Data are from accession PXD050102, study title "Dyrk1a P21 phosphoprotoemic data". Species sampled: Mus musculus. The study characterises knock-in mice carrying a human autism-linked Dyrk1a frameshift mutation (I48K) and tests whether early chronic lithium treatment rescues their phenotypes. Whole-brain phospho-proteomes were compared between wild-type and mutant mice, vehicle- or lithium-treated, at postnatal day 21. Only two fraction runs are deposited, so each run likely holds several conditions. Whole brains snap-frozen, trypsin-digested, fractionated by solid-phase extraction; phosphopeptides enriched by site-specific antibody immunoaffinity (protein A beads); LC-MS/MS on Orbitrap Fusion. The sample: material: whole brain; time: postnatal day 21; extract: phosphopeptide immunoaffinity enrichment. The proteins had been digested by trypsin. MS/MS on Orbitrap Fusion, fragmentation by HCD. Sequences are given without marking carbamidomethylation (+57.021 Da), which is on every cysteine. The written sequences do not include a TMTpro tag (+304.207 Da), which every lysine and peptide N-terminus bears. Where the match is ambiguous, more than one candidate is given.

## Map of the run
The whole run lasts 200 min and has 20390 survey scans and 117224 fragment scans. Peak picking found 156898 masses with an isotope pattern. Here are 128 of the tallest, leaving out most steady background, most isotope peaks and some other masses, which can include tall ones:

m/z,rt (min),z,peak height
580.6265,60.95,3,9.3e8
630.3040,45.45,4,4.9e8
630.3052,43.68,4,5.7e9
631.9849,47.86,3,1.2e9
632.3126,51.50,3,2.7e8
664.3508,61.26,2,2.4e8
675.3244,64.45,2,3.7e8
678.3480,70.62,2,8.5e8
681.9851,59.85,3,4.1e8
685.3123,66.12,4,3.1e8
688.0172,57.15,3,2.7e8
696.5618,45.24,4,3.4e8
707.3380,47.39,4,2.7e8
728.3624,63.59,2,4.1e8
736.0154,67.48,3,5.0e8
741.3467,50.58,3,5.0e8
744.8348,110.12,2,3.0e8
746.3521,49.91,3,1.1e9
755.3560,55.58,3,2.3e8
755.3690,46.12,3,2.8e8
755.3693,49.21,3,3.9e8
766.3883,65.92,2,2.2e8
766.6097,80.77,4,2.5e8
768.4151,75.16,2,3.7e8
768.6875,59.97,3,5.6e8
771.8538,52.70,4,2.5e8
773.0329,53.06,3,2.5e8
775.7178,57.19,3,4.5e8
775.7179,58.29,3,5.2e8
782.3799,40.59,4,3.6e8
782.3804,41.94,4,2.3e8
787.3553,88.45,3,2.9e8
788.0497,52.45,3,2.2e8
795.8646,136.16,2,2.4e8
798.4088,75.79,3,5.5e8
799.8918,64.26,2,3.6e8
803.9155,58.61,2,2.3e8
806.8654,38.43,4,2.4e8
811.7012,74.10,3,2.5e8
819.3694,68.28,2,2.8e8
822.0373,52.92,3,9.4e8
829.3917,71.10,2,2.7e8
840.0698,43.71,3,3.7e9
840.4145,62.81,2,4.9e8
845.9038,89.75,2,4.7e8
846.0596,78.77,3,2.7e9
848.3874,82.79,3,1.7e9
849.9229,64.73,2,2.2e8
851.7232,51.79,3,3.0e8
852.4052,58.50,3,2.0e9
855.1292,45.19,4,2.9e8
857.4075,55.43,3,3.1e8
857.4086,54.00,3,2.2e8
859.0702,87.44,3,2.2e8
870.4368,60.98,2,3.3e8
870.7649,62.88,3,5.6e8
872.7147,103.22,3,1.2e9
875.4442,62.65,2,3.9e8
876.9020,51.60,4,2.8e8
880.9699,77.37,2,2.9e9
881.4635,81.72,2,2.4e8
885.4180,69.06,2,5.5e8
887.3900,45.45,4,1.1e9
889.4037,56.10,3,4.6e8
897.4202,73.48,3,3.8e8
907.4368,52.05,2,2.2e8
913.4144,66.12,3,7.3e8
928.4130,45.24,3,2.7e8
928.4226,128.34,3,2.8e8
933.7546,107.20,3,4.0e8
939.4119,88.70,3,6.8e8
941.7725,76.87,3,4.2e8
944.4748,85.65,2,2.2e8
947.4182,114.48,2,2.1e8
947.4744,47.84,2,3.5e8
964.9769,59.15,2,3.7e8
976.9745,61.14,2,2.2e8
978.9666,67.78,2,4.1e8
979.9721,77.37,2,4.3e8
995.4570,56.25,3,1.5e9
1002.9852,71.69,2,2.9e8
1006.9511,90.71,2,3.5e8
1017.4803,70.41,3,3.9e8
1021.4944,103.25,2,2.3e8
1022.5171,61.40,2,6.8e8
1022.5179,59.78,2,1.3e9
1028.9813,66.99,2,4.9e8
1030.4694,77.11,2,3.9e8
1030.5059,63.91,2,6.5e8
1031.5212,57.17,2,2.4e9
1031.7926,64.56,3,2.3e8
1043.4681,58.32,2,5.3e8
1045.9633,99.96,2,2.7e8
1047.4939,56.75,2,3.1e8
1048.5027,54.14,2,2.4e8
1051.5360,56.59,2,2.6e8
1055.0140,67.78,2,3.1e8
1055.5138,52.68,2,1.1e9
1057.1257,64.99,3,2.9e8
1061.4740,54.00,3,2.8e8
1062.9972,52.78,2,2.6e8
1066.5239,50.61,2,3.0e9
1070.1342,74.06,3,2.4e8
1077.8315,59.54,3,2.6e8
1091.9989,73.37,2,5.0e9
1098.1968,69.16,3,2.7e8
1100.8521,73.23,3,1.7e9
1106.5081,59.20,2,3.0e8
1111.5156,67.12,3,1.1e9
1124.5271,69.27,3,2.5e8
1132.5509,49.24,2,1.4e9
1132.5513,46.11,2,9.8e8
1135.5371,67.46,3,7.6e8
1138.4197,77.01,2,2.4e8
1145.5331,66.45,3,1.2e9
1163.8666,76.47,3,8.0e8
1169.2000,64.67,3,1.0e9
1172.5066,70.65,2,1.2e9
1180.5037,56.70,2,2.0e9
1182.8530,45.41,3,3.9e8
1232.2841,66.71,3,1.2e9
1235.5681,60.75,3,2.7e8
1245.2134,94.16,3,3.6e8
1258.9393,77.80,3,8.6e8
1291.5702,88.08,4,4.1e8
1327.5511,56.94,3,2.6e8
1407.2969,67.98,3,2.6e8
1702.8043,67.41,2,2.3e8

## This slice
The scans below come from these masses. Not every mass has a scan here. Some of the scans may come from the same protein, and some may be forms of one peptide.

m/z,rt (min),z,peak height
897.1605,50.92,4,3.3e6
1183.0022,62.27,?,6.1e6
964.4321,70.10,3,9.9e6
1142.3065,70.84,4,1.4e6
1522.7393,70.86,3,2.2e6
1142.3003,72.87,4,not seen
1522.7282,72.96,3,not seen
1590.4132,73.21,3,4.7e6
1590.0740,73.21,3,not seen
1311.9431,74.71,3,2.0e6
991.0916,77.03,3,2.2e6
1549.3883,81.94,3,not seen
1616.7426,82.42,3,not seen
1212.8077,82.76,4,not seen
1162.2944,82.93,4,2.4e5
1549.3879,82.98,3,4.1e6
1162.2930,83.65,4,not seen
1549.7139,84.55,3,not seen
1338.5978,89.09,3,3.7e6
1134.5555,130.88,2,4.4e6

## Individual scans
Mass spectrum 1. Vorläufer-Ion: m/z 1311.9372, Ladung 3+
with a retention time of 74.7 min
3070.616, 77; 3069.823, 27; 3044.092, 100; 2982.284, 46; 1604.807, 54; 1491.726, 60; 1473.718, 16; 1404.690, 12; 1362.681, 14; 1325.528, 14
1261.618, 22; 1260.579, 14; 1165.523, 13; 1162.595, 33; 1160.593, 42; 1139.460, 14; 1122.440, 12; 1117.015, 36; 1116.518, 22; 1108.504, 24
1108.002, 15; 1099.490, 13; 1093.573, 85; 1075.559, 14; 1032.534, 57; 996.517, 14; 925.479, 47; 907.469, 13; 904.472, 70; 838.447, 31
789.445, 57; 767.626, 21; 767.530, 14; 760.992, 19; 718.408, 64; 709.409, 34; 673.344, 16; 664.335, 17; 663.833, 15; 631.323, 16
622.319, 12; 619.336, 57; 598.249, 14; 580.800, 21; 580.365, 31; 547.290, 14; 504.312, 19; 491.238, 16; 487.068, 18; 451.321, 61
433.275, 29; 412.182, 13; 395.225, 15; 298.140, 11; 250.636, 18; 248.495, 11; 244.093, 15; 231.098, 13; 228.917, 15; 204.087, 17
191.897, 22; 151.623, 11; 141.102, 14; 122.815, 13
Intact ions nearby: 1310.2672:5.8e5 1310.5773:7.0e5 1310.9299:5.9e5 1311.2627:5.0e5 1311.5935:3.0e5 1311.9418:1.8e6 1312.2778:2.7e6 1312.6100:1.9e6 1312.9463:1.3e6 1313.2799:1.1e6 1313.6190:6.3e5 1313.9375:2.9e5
Match: QADVADQQTTELPAENGETENQS[Phospho]PASEEEK
Confidence: 0.99
Fragment matches: 231.10 is int. TE; 244.09 is int. DQ; 298.14 is int. PAE; 412.18 is int. PAEN; 433.28 is b1+; 451.32 is y1+; 504.31 is b2+; 547.29 is y7++; 580.37 is y2+; 598.25 is int. PAENGE; 619.34 is b3+; 709.41 is y3+; 718.41 is b4+; 789.45 is b5+; 838.45 is y4+; 904.47 is b6+; 907.47 is y5-H2O+; 925.48 is y5+; 996.52 is y6+; 1032.53 is b7+; 1075.56 is y7-H2O+; 1093.57 is y7+; 1116.52 is y18-H3PO4++; 1117.02 is y18-H3PO4++ isotope; 1160.59 is b8+; 1162.60 is y8-H3PO4+; 1165.52 is y18++; 1260.58 is y8+; 1261.62 is b9+; 1362.68 is b10+; 1404.69 is y10-H3PO4+; 1473.72 is b11-H2O+; 1491.73 is b11+; 1604.81 is b12+

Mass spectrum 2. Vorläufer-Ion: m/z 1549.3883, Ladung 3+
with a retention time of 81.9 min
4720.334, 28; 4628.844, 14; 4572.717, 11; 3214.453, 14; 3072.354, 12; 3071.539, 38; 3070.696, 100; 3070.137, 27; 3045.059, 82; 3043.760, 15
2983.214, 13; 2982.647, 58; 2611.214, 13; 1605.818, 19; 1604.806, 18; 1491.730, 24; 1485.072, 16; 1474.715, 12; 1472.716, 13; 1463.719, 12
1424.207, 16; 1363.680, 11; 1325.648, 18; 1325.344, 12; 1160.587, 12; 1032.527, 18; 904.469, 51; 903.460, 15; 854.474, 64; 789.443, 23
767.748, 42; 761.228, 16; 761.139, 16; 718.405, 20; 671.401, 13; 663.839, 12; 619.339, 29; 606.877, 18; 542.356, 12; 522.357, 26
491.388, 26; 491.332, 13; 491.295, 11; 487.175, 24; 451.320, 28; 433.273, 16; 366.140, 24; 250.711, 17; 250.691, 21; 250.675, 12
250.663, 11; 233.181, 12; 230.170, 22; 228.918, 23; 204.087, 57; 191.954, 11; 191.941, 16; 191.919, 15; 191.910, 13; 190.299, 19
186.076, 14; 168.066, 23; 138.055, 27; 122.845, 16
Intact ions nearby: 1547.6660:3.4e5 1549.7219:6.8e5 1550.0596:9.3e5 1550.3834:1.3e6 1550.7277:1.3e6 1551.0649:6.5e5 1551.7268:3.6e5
Against scan 1, this peptide measures about 712.35 Da heavier. The peaks in common include scan 1's b4+, b5+, b6+, b7+, b8+, b11+, b12+ and y1+. Shifted by that mass, divided by the ion's charge: that scan's y7++ to 903.46 (y10++ here).
Match: QADVADQQTTELPAENGETENQS[Phospho]PAS[Phospho]EEEKEAK
Confidence: 0.80
Competing matches: QADVADQQTTELPAENGET[Phospho]ENQSPAS[Phospho]EEEKEAK (0.10)
The doubt is over which residue is modified.
Fragment matches (first sequence): 433.27 is b1+; 451.32 is y1+; 522.36 is y2+; 542.36 is y4++; 606.88 is y5++; 619.34 is b3+; 671.40 is y6++; 718.41 is b4+; 789.44 is b5+; 854.47 is y10-H3PO4++; 903.46 is y10++; 904.47 is b6+; 1032.53 is b7+; 1160.59 is b8+; 1474.72 is b11-NH3+; 1491.73 is b11+; 1604.81 is b12+; 1605.82 is b12+ isotope

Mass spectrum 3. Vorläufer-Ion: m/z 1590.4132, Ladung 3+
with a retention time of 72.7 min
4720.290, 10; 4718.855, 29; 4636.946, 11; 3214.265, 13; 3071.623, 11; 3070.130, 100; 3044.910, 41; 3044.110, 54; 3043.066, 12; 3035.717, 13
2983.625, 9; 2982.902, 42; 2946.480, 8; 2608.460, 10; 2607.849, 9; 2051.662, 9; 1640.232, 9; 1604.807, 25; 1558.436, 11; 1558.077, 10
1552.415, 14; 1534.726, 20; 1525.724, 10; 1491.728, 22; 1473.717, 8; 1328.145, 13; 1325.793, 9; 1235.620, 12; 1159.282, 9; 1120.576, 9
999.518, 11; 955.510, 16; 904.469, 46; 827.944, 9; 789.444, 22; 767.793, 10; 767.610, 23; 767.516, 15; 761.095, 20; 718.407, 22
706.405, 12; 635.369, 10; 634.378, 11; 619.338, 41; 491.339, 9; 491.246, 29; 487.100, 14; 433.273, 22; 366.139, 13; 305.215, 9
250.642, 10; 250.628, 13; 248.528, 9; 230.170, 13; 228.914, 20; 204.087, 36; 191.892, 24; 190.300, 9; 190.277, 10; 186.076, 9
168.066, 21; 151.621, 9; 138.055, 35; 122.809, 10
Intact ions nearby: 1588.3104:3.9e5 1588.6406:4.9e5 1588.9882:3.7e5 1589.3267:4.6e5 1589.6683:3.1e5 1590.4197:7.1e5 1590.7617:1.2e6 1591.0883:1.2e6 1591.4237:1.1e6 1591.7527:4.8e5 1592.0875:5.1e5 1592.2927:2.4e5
Relative to scan 1, this peptide measures about 835.43 Da heavier. Recurring here: that scan's b1+, b3+, b4+, b5+, b6+, b11+ and b12+.
Match: QADVADQQTTELPAEN[Deamidated]GETENQSPASEEEKEAKS[Phospho]D
Confidence: 0.75
Competing matches: QADVADQQTTELPAENGETENQSPASEEEKEAKS[Phospho]D as its M+1 isotope (0.05); QADVADQQTTELPAENGETEN[Deamidated]QSPASEEEKEAKS[Phospho]D (0.05)
Either deamidation, or the instrument picked a heavier isotope.
Fragment matches (first sequence): 305.22 is cleaved tag; 433.27 is b1+; 619.34 is b3+; 634.38 is y6-H3PO4++; 635.37 is y3-H3PO4+; 706.41 is y4-H3PO4+; 718.41 is b4+; 789.44 is b5+; 827.94 is y9-H3PO4++; 904.47 is b6+; 955.51 is y12-H3PO4++; 1328.15 is y19-H3PO4++; 1473.72 is b11-H2O+; 1491.73 is b11+; 1604.81 is b12+

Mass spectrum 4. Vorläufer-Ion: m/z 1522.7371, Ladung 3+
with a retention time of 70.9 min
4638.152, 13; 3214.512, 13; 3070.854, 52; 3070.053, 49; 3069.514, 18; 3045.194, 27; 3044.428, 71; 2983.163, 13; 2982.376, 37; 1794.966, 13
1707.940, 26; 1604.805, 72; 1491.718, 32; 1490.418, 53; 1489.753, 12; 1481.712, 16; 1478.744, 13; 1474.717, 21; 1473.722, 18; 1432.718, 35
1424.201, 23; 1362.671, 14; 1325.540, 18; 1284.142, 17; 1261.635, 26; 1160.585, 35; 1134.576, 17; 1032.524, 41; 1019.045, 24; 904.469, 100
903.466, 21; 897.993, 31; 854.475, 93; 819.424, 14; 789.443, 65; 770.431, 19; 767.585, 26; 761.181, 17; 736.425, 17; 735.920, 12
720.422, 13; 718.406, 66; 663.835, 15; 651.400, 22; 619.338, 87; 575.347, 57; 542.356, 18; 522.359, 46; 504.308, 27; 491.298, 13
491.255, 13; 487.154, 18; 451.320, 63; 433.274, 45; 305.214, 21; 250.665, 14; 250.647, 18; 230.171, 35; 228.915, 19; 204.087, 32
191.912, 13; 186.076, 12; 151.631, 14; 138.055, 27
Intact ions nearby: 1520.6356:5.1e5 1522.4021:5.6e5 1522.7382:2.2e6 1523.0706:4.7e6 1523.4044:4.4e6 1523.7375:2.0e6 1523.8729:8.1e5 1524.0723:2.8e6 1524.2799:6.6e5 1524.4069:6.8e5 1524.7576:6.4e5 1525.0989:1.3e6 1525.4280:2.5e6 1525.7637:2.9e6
Against scan 1, the neutral mass is about 632.40 Da heavier. The peaks in common include that scan's b6+, b7+, b8+, b9+, b10+, b11+, b12+ and y1+. Moved by the same mass, divided by the ion's charge: that scan's y18++ to 1481.71 (y21++ here).
Match: QADVADQQTTELPAENGETENQSPAS[Phospho]EEEKEAK
Confidence: 0.99
Fragment matches: 305.21 is cleaved tag; 433.27 is b1+; 451.32 is y1+; 504.31 is b2+; 522.36 is y2+; 542.36 is y4++; 619.34 is b3+; 651.40 is y3+; 718.41 is b4+; 735.92 is y7++; 736.43 is y7++ isotope; 770.43 is y8-H3PO4++; 789.44 is b5+; 819.42 is y8++; 854.48 is y10-H3PO4++; 897.99 is y11-H3PO4++; 903.47 is y10++; 904.47 is b6+; 1019.05 is y13-H3PO4++; 1032.52 is b7+; 1160.59 is b8+; 1261.64 is b9+; 1284.14 is y18-H3PO4++; 1362.67 is b10+; 1432.72 is y21-H3PO4++; 1473.72 is b11-H2O+; 1474.72 is b11-NH3+; 1481.71 is y21++; 1491.72 is b11+; 1604.81 is b12+; 1707.94 is y10-H3PO4+; 1794.97 is y11-H3PO4+

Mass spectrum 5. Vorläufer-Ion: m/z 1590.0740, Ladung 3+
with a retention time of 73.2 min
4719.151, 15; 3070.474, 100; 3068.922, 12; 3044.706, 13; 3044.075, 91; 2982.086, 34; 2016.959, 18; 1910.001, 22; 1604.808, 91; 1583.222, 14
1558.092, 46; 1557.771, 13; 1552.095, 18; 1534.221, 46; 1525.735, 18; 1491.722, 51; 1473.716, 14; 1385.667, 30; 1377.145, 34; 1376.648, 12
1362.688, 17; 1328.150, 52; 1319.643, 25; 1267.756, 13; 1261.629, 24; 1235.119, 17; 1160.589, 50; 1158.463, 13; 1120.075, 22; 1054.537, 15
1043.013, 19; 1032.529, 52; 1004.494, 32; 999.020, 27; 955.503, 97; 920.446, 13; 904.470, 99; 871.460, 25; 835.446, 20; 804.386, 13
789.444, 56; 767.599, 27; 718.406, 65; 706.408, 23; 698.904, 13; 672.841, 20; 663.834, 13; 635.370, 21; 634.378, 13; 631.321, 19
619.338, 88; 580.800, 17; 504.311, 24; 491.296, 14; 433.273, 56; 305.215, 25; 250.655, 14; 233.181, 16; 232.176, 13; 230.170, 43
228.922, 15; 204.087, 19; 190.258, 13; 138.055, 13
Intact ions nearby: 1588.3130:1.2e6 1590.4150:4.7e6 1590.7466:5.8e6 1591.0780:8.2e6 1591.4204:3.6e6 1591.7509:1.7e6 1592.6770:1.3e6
Compared with scan 4, this peptide measures about 202.01 Da heavier. The peaks in common include scan 4's b5+, b6+, b7+, b8+, b9+, b10+, b11+ and b12+. Moved by the same mass, divided by the ion's charge: that scan's y8++ to 920.45 (y10++ here).
Match: QADVADQQTTELPAENGETENQSPASEEEKEAKS[Phospho]D
Confidence: 0.90
Fragment matches: 305.22 is cleaved tag; 433.27 is b1+; 504.31 is b2+; 619.34 is b3+; 634.38 is y6-H3PO4++; 635.37 is y3-H3PO4+; 698.90 is y7-H3PO4++; 706.41 is y4-H3PO4+; 718.41 is b4+; 789.44 is b5+; 804.39 is y4+; 835.45 is y5-H3PO4+; 871.46 is y10-H3PO4++; 904.47 is b6+; 920.45 is y10++; 955.50 is y12-H3PO4++; 999.02 is y13-H3PO4++; 1004.49 is y12++; 1032.53 is b7+; 1120.08 is y15-H3PO4++; 1160.59 is b8+; 1235.12 is y17-H3PO4++; 1261.63 is b9+; 1267.76 is y6-H3PO4+; 1328.15 is y19-H3PO4++; 1362.69 is b10+; 1377.15 is y19++; 1473.72 is b11-H2O+; 1491.72 is b11+; 1604.81 is b12+; 1910.00 is y12-H3PO4+

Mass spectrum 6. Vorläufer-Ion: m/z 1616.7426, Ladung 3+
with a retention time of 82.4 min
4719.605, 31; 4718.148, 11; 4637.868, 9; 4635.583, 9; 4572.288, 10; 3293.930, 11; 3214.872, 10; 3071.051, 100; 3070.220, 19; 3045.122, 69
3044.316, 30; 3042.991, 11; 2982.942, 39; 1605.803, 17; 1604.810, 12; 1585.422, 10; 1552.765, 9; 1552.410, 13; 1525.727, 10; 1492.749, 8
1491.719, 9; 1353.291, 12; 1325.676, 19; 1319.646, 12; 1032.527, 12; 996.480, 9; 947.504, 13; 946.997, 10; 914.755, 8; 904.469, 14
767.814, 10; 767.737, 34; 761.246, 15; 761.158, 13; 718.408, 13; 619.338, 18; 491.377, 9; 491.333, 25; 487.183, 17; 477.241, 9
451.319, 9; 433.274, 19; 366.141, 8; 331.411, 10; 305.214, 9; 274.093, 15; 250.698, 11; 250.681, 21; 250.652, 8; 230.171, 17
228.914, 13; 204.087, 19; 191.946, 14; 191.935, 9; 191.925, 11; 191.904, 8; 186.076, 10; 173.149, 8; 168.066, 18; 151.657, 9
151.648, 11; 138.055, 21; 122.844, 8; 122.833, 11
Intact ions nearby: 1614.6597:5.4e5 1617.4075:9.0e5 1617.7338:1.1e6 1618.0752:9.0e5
Match: QADVADQQTTELPAENGETENQS[Phospho]PASEEEKEAKS[Phospho]D
Confidence: 0.30
Competing matches: QADVADQQTTELPAENGETENQSPAS[Phospho]EEEKEAKS[Phospho]D (0.15); QADVADQQTTELPAENGETENQS[Phospho]PAS[Phospho]EEEKEAKSD (0.05); QADVADQQTTELPAENGET[Phospho]ENQSPASEEEKEAKS[Phospho]D (0.05)
The doubt is over which residue is modified.
Fragment matches (first sequence): 305.21 is cleaved tag; 433.27 is b1+; 619.34 is b3+; 718.41 is b4+; 904.47 is b6+; 1032.53 is b7+; 1491.72 is b11+; 1604.81 is b12+; 1605.80 is y8-H2O+

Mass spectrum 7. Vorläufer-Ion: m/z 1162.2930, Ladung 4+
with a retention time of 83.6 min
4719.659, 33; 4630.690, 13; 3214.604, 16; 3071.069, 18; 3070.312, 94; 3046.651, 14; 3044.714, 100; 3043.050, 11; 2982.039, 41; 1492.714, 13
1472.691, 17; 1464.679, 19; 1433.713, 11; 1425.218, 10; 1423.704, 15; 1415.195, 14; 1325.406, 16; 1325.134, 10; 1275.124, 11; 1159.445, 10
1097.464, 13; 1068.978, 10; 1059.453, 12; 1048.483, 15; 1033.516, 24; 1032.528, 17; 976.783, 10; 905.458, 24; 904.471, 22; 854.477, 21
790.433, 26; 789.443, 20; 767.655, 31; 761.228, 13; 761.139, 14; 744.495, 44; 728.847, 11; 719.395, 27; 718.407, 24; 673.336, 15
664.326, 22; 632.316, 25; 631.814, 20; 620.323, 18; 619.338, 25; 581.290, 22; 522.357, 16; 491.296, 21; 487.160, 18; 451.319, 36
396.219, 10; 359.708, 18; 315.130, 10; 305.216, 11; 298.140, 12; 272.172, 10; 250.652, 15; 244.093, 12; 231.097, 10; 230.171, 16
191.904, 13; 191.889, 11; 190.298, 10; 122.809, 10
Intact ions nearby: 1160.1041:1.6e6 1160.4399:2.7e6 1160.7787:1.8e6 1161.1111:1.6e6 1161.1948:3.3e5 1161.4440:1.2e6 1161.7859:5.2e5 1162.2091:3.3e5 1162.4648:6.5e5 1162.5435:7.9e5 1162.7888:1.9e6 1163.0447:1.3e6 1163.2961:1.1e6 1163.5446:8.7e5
Compared with scan 4, this peptide measures about 79.95 Da heavier. Shared peaks include that scan's b3+, b4+, b5+, b6+, b7+, y1+ and y2+.
Match: QADVADQQTTELPAENGETENQS[Phospho]PAS[Phospho]EEEKEAK
Confidence: 0.65
Competing matches: QADVADQQTTELPAENGET[Phospho]ENQSPAS[Phospho]EEEKEAK (0.05)
The doubt is over which residue is modified.
Fragment matches (first sequence): 305.22 is cleaved tag; 451.32 is y1+; 522.36 is y2+; 619.34 is b3+; 718.41 is b4+; 789.44 is b5+; 854.48 is y10-H3PO4++; 904.47 is b6+; 1032.53 is b7+; 1472.69 is y21-H3PO4++

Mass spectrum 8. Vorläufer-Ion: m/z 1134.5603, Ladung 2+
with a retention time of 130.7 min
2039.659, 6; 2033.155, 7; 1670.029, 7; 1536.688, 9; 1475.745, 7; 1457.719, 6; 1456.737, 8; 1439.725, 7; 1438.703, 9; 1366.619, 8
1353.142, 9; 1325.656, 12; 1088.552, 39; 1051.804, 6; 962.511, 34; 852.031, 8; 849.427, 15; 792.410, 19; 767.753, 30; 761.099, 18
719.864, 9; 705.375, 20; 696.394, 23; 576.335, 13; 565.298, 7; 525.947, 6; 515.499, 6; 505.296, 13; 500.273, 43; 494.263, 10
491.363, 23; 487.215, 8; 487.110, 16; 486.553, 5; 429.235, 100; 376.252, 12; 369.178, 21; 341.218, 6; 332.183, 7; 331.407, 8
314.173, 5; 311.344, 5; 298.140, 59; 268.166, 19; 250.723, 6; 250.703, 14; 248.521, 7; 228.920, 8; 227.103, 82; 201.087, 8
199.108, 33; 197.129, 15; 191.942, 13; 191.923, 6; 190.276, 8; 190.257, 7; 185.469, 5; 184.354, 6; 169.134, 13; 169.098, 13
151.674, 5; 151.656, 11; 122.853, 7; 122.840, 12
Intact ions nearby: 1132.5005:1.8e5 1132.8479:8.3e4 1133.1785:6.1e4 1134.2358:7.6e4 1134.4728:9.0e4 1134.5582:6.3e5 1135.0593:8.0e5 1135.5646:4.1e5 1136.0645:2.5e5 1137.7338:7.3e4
Match: AEAESGLGS[Phospho]PTSTPVAPEAL
Confidence: 0.95
Fragment matches: 268.17 is int. PVA; 298.14 is int. APE; 314.17 is y3-H2O+; 332.18 is y3+; 369.18 is int. APEA; 376.25 is b1+; 429.24 is y4+; 494.26 is int. PVAPE; 500.27 is y5+; 505.30 is b2+; 565.30 is int. PVAPEA; 576.34 is b3+; 696.39 is y7+; 705.38 is b4+; 792.41 is b5+; 849.43 is b6+; 962.51 is b7+; 1088.55 is b9-H3PO4+; 1366.62 is b11-H2O+

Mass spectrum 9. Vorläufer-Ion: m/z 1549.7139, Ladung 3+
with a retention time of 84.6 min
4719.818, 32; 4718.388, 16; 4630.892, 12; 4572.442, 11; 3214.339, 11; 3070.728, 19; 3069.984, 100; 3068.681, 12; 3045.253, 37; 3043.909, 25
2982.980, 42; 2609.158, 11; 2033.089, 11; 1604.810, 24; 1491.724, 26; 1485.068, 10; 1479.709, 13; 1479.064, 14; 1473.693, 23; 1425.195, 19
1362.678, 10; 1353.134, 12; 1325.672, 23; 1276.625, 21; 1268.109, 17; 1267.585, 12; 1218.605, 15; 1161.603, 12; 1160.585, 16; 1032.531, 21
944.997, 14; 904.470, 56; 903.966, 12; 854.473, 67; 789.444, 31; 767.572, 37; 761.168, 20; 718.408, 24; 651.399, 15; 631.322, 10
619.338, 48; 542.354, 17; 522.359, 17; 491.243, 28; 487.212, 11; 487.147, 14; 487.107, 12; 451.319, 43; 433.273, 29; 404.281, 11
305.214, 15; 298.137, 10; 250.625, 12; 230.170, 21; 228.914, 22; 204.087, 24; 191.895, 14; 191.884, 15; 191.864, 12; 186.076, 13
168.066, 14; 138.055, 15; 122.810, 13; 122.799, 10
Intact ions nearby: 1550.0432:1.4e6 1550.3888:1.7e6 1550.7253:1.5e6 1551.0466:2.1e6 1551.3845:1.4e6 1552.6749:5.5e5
Match: QADVADQQTTELPAENGETENQS[Phospho]PAS[Phospho]EEEKEAK as its M+1 isotope
Confidence: 0.65
Competing matches: QADVADQQTTELPAENGET[Phospho]ENQSPAS[Phospho]EEEKEAK as its M+1 isotope (0.15); QADVADQQTTELPAEN[Deamidated]GET[Phospho]ENQS[Phospho]PASEEEKEAK (0.05)
Fragment matches (first sequence): 298.14 is int. PAE; 305.21 is cleaved tag; 433.27 is b1+; 451.32 is y1+; 522.36 is y2+; 542.35 is y4++; 619.34 is b3+; 651.40 is y3+; 718.41 is b4+; 789.44 is b5+; 854.47 is y10-H3PO4++; 904.47 is b6+; 1032.53 is b7+; 1160.59 is b8+; 1362.68 is b10+; 1491.72 is b11+; 1604.81 is b12+

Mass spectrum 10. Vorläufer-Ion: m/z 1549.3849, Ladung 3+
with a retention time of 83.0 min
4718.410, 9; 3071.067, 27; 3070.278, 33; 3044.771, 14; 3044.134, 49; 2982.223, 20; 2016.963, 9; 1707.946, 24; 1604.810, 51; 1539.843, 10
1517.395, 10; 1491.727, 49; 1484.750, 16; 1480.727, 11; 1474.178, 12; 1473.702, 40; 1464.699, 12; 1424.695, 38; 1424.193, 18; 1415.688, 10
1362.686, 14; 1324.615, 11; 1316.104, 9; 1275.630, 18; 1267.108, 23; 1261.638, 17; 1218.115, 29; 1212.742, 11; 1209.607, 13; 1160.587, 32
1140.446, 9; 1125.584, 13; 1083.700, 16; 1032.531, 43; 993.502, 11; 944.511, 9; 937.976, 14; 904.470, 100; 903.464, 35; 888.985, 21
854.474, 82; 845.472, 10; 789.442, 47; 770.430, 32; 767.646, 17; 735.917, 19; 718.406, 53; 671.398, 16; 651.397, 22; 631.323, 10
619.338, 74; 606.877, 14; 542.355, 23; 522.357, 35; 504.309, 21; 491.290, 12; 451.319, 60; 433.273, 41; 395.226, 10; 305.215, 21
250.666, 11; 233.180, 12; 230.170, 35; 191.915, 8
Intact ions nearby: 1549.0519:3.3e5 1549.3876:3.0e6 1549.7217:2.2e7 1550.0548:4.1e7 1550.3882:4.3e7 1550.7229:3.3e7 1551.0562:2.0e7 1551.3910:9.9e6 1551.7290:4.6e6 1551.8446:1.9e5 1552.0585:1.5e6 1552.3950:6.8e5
Against scan 4, this peptide measures about 79.94 Da heavier. Recurring here: scan 4's b11+, b12+, y1+, y2+, y3+, y4++, y7++ and y10++.
Match: QADVADQQTTELPAENGETENQS[Phospho]PAS[Phospho]EEEKEAK
Confidence: 0.98
Fragment matches: 305.22 is cleaved tag; 433.27 is b1+; 451.32 is y1+; 504.31 is b2+; 522.36 is y2+; 542.36 is y4++; 606.88 is y5++; 619.34 is b3+; 651.40 is y3+; 671.40 is y6++; 718.41 is b4+; 735.92 is y7++; 770.43 is y8-H3PO4++; 789.44 is b5+; 854.47 is y10-H3PO4++; 903.46 is y10++; 904.47 is b6+; 937.98 is y11-H3PO4++; 1032.53 is b7+; 1083.70 is y4+; 1160.59 is b8+; 1212.74 is y5+; 1261.64 is b9+; 1267.11 is y17-H3PO4++; 1362.69 is b10+; 1473.70 is b11-H2O+; 1491.73 is b11+; 1539.84 is y8-H3PO4+; 1604.81 is b12+; 1707.95 is y10-H3PO4+

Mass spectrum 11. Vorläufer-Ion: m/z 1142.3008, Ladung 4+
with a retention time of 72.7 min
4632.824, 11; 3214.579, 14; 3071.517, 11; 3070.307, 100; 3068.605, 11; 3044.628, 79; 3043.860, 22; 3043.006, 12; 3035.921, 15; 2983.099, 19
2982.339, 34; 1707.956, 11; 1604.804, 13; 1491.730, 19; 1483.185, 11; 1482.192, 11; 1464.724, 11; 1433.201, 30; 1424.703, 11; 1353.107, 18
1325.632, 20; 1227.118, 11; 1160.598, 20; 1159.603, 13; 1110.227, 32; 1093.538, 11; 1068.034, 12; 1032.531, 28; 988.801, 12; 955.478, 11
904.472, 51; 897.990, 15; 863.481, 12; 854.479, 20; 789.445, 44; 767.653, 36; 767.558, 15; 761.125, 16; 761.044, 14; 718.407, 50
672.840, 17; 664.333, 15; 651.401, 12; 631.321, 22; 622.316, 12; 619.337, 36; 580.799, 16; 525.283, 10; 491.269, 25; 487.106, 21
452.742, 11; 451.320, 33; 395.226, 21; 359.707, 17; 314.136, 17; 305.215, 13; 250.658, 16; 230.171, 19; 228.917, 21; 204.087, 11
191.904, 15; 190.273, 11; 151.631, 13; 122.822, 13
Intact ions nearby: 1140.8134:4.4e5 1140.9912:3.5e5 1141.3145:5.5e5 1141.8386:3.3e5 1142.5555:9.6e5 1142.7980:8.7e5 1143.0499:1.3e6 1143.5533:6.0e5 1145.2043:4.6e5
Same neutral mass as scan 4, at another charge, but 2 min later. A modification may sit on another residue here, which would move the fragments between the two sites. The peaks in common include scan 4's b5+, b6+, b7+, b8+, b11+, b12+, y1+ and y3+.
Match: QADVADQQTTELPAENGETENQS[Phospho]PASEEEKEAK
Confidence: 0.60
Competing matches: QADVADQQTTELPAENGETENQSPAS[Phospho]EEEKEAK (0.30)
The doubt is over which residue is modified.
Fragment matches (first sequence): 305.22 is cleaved tag; 451.32 is y1+; 619.34 is b3+; 651.40 is y3+; 718.41 is b4+; 789.45 is b5+; 854.48 is y10-H2O++; 863.48 is y10++; 897.99 is y11-H3PO4++; 904.47 is b6+; 1032.53 is b7+; 1068.03 is y13++; 1160.60 is b8+; 1227.12 is y17-H3PO4++; 1491.73 is b11+; 1604.80 is b12+; 1707.96 is y10-H2O+

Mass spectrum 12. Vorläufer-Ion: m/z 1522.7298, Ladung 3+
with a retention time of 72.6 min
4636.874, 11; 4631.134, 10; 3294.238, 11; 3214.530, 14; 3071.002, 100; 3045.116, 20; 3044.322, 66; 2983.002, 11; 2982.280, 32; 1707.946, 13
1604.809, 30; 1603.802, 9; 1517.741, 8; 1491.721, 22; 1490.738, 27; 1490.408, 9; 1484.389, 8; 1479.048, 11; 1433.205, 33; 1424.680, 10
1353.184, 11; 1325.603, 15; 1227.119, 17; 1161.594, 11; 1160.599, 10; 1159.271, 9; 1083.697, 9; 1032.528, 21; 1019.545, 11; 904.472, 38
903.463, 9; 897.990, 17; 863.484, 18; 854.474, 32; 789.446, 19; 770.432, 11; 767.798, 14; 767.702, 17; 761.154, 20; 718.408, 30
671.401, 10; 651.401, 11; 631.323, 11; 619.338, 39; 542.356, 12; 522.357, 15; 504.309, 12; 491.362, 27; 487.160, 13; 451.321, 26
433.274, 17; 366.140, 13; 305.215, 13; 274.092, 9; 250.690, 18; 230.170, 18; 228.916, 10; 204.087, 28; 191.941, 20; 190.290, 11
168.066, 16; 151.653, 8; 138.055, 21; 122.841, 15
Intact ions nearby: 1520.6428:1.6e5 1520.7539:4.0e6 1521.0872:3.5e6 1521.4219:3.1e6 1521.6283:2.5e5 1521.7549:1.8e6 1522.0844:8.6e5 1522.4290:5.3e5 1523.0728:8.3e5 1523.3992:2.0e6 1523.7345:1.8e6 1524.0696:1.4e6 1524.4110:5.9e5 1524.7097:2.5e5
The same precursor as scan 4, but 2 min later. Shared peaks include that scan's b8+, b11+, b12+, y1+, y2+, y3+, y4++ and y10++.
Match: QADVADQQTTELPAENGETENQSPAS[Phospho]EEEKEAK
Confidence: 0.98
Fragment matches: 305.22 is cleaved tag; 433.27 is b1+; 451.32 is y1+; 504.31 is b2+; 522.36 is y2+; 542.36 is y4++; 619.34 is b3+; 651.40 is y3+; 671.40 is y6++; 718.41 is b4+; 770.43 is y8-H3PO4++; 789.45 is b5+; 854.47 is y10-H3PO4++; 897.99 is y11-H3PO4++; 903.46 is y10++; 904.47 is b6+; 1032.53 is b7+; 1083.70 is y4+; 1160.60 is b8+; 1161.59 is b8+ isotope; 1227.12 is y17-H3PO4++; 1491.72 is b11+; 1604.81 is b12+; 1707.95 is y10-H3PO4+

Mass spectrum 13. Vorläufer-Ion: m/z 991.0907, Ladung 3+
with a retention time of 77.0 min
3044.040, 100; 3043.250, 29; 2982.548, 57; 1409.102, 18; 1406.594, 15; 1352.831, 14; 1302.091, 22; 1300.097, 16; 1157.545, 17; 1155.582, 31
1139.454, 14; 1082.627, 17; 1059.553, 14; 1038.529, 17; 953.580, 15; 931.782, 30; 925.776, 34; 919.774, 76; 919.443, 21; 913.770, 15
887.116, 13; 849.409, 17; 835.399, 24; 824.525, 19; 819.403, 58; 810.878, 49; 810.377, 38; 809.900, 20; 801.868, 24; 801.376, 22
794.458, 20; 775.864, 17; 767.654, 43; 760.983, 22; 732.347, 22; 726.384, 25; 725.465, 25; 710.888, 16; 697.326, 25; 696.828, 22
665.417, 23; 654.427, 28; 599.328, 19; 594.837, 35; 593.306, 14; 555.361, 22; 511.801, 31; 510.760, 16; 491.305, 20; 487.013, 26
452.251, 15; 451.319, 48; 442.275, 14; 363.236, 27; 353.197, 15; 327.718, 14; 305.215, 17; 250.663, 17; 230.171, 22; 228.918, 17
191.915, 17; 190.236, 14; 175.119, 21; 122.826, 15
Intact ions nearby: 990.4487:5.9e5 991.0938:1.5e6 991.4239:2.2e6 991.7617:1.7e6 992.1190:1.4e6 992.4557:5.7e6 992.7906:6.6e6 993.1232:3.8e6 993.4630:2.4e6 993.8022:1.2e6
Match: ERDWENGSNASS[Phospho]PAS[Phospho]VPEYTGPR as its M+1 isotope
Confidence: 0.90
Fragment matches: 175.12 is y1+; 305.22 is cleaved tag; 353.20 is b3++; 510.76 is b5++; 593.31 is y5+; 696.83 is b9++; 697.33 is b9++ isotope; 732.35 is b10++; 775.86 is b11++; 810.38 is b12-H3PO4++; 810.88 is b12-H3PO4++ isotope; 819.40 is y7+; 1155.58 is y11-H3PO4+

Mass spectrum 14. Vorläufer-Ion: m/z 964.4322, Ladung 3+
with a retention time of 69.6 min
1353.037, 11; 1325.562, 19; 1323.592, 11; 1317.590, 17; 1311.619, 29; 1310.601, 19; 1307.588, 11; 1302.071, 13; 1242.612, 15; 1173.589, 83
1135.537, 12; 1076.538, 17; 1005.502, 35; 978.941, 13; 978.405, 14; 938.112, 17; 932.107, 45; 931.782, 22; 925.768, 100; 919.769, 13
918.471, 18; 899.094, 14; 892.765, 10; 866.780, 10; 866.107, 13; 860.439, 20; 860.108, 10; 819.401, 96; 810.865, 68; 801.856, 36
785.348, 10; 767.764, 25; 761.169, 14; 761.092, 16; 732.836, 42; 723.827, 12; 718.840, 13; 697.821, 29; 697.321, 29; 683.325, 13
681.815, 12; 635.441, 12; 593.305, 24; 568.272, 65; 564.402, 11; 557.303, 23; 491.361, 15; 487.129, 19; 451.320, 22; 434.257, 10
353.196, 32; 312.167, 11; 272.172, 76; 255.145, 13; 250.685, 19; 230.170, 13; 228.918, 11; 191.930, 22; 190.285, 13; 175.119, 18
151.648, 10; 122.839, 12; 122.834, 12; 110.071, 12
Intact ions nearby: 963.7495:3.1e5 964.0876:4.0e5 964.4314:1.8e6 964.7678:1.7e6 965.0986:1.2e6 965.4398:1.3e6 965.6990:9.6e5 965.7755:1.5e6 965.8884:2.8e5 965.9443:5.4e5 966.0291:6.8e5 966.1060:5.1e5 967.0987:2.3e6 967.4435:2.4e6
Match: ERDWEN[Deamidated]GS[Phospho]NASSPASVPEYTGPR
Confidence: 0.90
Fragment matches: 175.12 is y1+; 255.15 is y2-NH3+; 272.17 is y2+; 312.17 is y3-NH3+; 353.20 is b3++; 434.26 is b1+; 568.27 is b6++; 593.31 is y5+; 723.83 is b10-H3PO4++; 810.87 is b12-H3PO4++; 819.40 is y7+; 918.47 is y8+; 931.78 is p-H3PO4+++; 978.41 is b15-H2O++; 1005.50 is y9+; 1076.54 is y10+; 1135.54 is b6+; 1173.59 is y11+; 1242.61 is y12-H2O+

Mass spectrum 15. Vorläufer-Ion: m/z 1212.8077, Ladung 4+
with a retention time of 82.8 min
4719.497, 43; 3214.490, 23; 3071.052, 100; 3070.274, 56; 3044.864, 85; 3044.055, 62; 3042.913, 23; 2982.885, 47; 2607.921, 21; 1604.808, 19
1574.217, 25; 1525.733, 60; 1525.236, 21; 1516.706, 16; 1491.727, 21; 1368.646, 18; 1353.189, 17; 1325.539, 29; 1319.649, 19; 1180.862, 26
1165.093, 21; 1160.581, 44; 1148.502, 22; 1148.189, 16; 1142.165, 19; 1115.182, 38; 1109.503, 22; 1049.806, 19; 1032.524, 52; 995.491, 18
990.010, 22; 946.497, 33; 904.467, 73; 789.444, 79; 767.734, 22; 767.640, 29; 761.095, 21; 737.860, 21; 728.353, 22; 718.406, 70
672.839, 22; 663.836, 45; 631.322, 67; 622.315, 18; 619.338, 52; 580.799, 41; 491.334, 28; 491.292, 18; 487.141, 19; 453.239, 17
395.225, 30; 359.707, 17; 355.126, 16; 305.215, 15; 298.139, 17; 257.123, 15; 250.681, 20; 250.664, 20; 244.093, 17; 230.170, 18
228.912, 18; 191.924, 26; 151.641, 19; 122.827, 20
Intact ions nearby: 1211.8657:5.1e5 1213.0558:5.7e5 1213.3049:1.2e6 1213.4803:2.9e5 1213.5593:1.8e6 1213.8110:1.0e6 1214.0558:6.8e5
Compared with scan 5, the neutral mass is about 80.00 Da heavier. Recurring here: that scan's b3+, b4+, b5+, b6+, b7+, b8+, b11+ and b12+.
Match: QADVADQQTTELPAENGETENQSPAS[Phospho]EEEKEAKS[Phospho]D
Confidence: 0.75
Competing matches: QADVADQQTTELPAENGETENQS[Phospho]PASEEEKEAKS[Phospho]D (0.10)
The doubt is over which residue is modified.
Fragment matches (first sequence): 298.14 is int. PAE; 305.22 is cleaved tag; 619.34 is b3+; 718.41 is b4+; 789.44 is b5+; 904.47 is b6+; 995.49 is y12-H3PO4++; 1032.52 is b7+; 1049.81 is y22+++; 1160.58 is b8+; 1491.73 is b11+; 1604.81 is b12+

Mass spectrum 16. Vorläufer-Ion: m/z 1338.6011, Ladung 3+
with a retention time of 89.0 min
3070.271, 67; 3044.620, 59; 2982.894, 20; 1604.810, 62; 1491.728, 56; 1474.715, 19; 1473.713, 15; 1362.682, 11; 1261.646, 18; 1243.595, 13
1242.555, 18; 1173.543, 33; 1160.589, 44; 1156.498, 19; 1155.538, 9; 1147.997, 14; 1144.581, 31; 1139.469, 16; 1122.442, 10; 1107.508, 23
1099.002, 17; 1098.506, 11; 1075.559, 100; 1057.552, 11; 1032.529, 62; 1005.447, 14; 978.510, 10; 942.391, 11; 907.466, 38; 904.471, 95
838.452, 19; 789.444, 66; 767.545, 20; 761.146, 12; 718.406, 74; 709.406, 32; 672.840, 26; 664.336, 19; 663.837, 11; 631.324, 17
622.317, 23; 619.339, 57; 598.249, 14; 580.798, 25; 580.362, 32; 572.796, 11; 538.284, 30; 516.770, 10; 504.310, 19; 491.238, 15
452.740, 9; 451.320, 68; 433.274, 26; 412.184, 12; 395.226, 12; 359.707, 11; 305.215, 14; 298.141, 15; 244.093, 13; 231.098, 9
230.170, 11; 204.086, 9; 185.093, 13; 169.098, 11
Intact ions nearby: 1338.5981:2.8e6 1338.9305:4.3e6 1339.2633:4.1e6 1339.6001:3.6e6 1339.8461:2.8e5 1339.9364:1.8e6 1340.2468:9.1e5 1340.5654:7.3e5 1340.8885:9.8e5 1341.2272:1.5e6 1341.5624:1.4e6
Relative to scan 1, this peptide measures about 79.99 Da heavier. The peaks in common include scan 1's b9+, b10+, b11+, b12+, y1+, y2+, y3+ and y4+. Shifted by that mass: scan 1's y7+ to 1173.54.
Match: QADVADQQTTELPAENGETENQS[Phospho]PAS[Phospho]EEEK
Confidence: 0.98
Fragment matches: 169.10 is int. PA; 231.10 is int. TE; 244.09 is int. DQ; 298.14 is int. PAE; 305.22 is cleaved tag; 412.18 is int. PAEN; 433.27 is b1+; 451.32 is y1+; 504.31 is b2+; 538.28 is y7-H3PO4++; 580.36 is y2+; 598.25 is int. PAENGE; 619.34 is b3+; 709.41 is y3+; 718.41 is b4+; 789.44 is b5+; 838.45 is y4+; 904.47 is b6+; 907.47 is y5-H3PO4+; 978.51 is y6-H3PO4+; 1005.45 is y5+; 1032.53 is b7+; 1075.56 is y7-H3PO4+; 1160.59 is b8+; 1173.54 is y7+; 1242.56 is y8-H3PO4+; 1261.65 is b9+; 1362.68 is b10+; 1473.71 is b11-H2O+; 1474.72 is b11-H2O+ isotope; 1491.73 is b11+; 1604.81 is b12+

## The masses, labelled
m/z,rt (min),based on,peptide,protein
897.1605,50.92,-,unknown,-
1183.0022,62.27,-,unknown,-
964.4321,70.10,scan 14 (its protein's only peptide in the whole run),ERDWEN[Deamidated]GS[Phospho]NASSPASVPEYTGPR,Camsap3 (rests on one peptide)
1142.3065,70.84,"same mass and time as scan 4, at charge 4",QADVADQQTTELPAENGETENQSPAS[Phospho]EEEKEAK,Hmgn1
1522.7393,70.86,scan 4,QADVADQQTTELPAENGETENQSPAS[Phospho]EEEKEAK,Hmgn1
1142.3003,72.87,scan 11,QADVADQQTTELPAENGETENQS[Phospho]PASEEEKEAK (site uncertain),Hmgn1
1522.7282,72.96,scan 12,QADVADQQTTELPAENGETENQSPAS[Phospho]EEEKEAK,Hmgn1
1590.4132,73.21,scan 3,QADVADQQTTELPAEN[Deamidated]GETENQSPASEEEKEAKS[Phospho]D (uncertain),Hmgn1
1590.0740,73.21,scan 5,QADVADQQTTELPAENGETENQSPASEEEKEAKS[Phospho]D,Hmgn1
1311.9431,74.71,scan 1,QADVADQQTTELPAENGETENQS[Phospho]PASEEEK,Hmgn1
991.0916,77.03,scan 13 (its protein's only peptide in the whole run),ERDWENGSNASS[Phospho]PAS[Phospho]VPEYTGPR as its M+1 isotope,Camsap3 (rests on one peptide)
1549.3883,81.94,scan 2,QADVADQQTTELPAENGETENQS[Phospho]PAS[Phospho]EEEKEAK (site uncertain),Hmgn1
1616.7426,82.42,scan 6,QADVADQQTTELPAENGETENQS[Phospho]PASEEEKEAKS[Phospho]D (only a guess),"Hmgn1, if the peptide is right"
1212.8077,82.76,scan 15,QADVADQQTTELPAENGETENQSPAS[Phospho]EEEKEAKS[Phospho]D (site uncertain),Hmgn1
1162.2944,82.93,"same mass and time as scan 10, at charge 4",QADVADQQTTELPAENGETENQS[Phospho]PAS[Phospho]EEEKEAK,Hmgn1
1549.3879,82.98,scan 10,QADVADQQTTELPAENGETENQS[Phospho]PAS[Phospho]EEEKEAK,Hmgn1
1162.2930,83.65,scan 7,QADVADQQTTELPAENGETENQS[Phospho]PAS[Phospho]EEEKEAK (uncertain),"Hmgn1, if the peptide is right"
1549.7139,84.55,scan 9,QADVADQQTTELPAENGETENQS[Phospho]PAS[Phospho]EEEKEAK as its M+1 isotope (modification uncertain),Hmgn1
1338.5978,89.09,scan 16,QADVADQQTTELPAENGETENQS[Phospho]PAS[Phospho]EEEK,Hmgn1
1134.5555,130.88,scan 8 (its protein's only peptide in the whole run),AEAESGLGS[Phospho]PTSTPVAPEAL,Camsap3 (rests on one peptide)

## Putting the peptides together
- Scans 1, 2, 3, 4, 5, 9, 10, 11, 12, 15 and 16: 3 peptides of Non-histone chromosomal protein HMG-14 (Hmgn1, P18608). These scans cover residues 62-96 of its 96 residues. Scans 6 and 7 may belong here too.
- Scans 8, 13 and 14: 2 peptides of Calmodulin-regulated spectrin-associated protein 3 (Camsap3, Q80VC9). These scans cover residues 578-597 and 1092-1114 of its 1252 residues.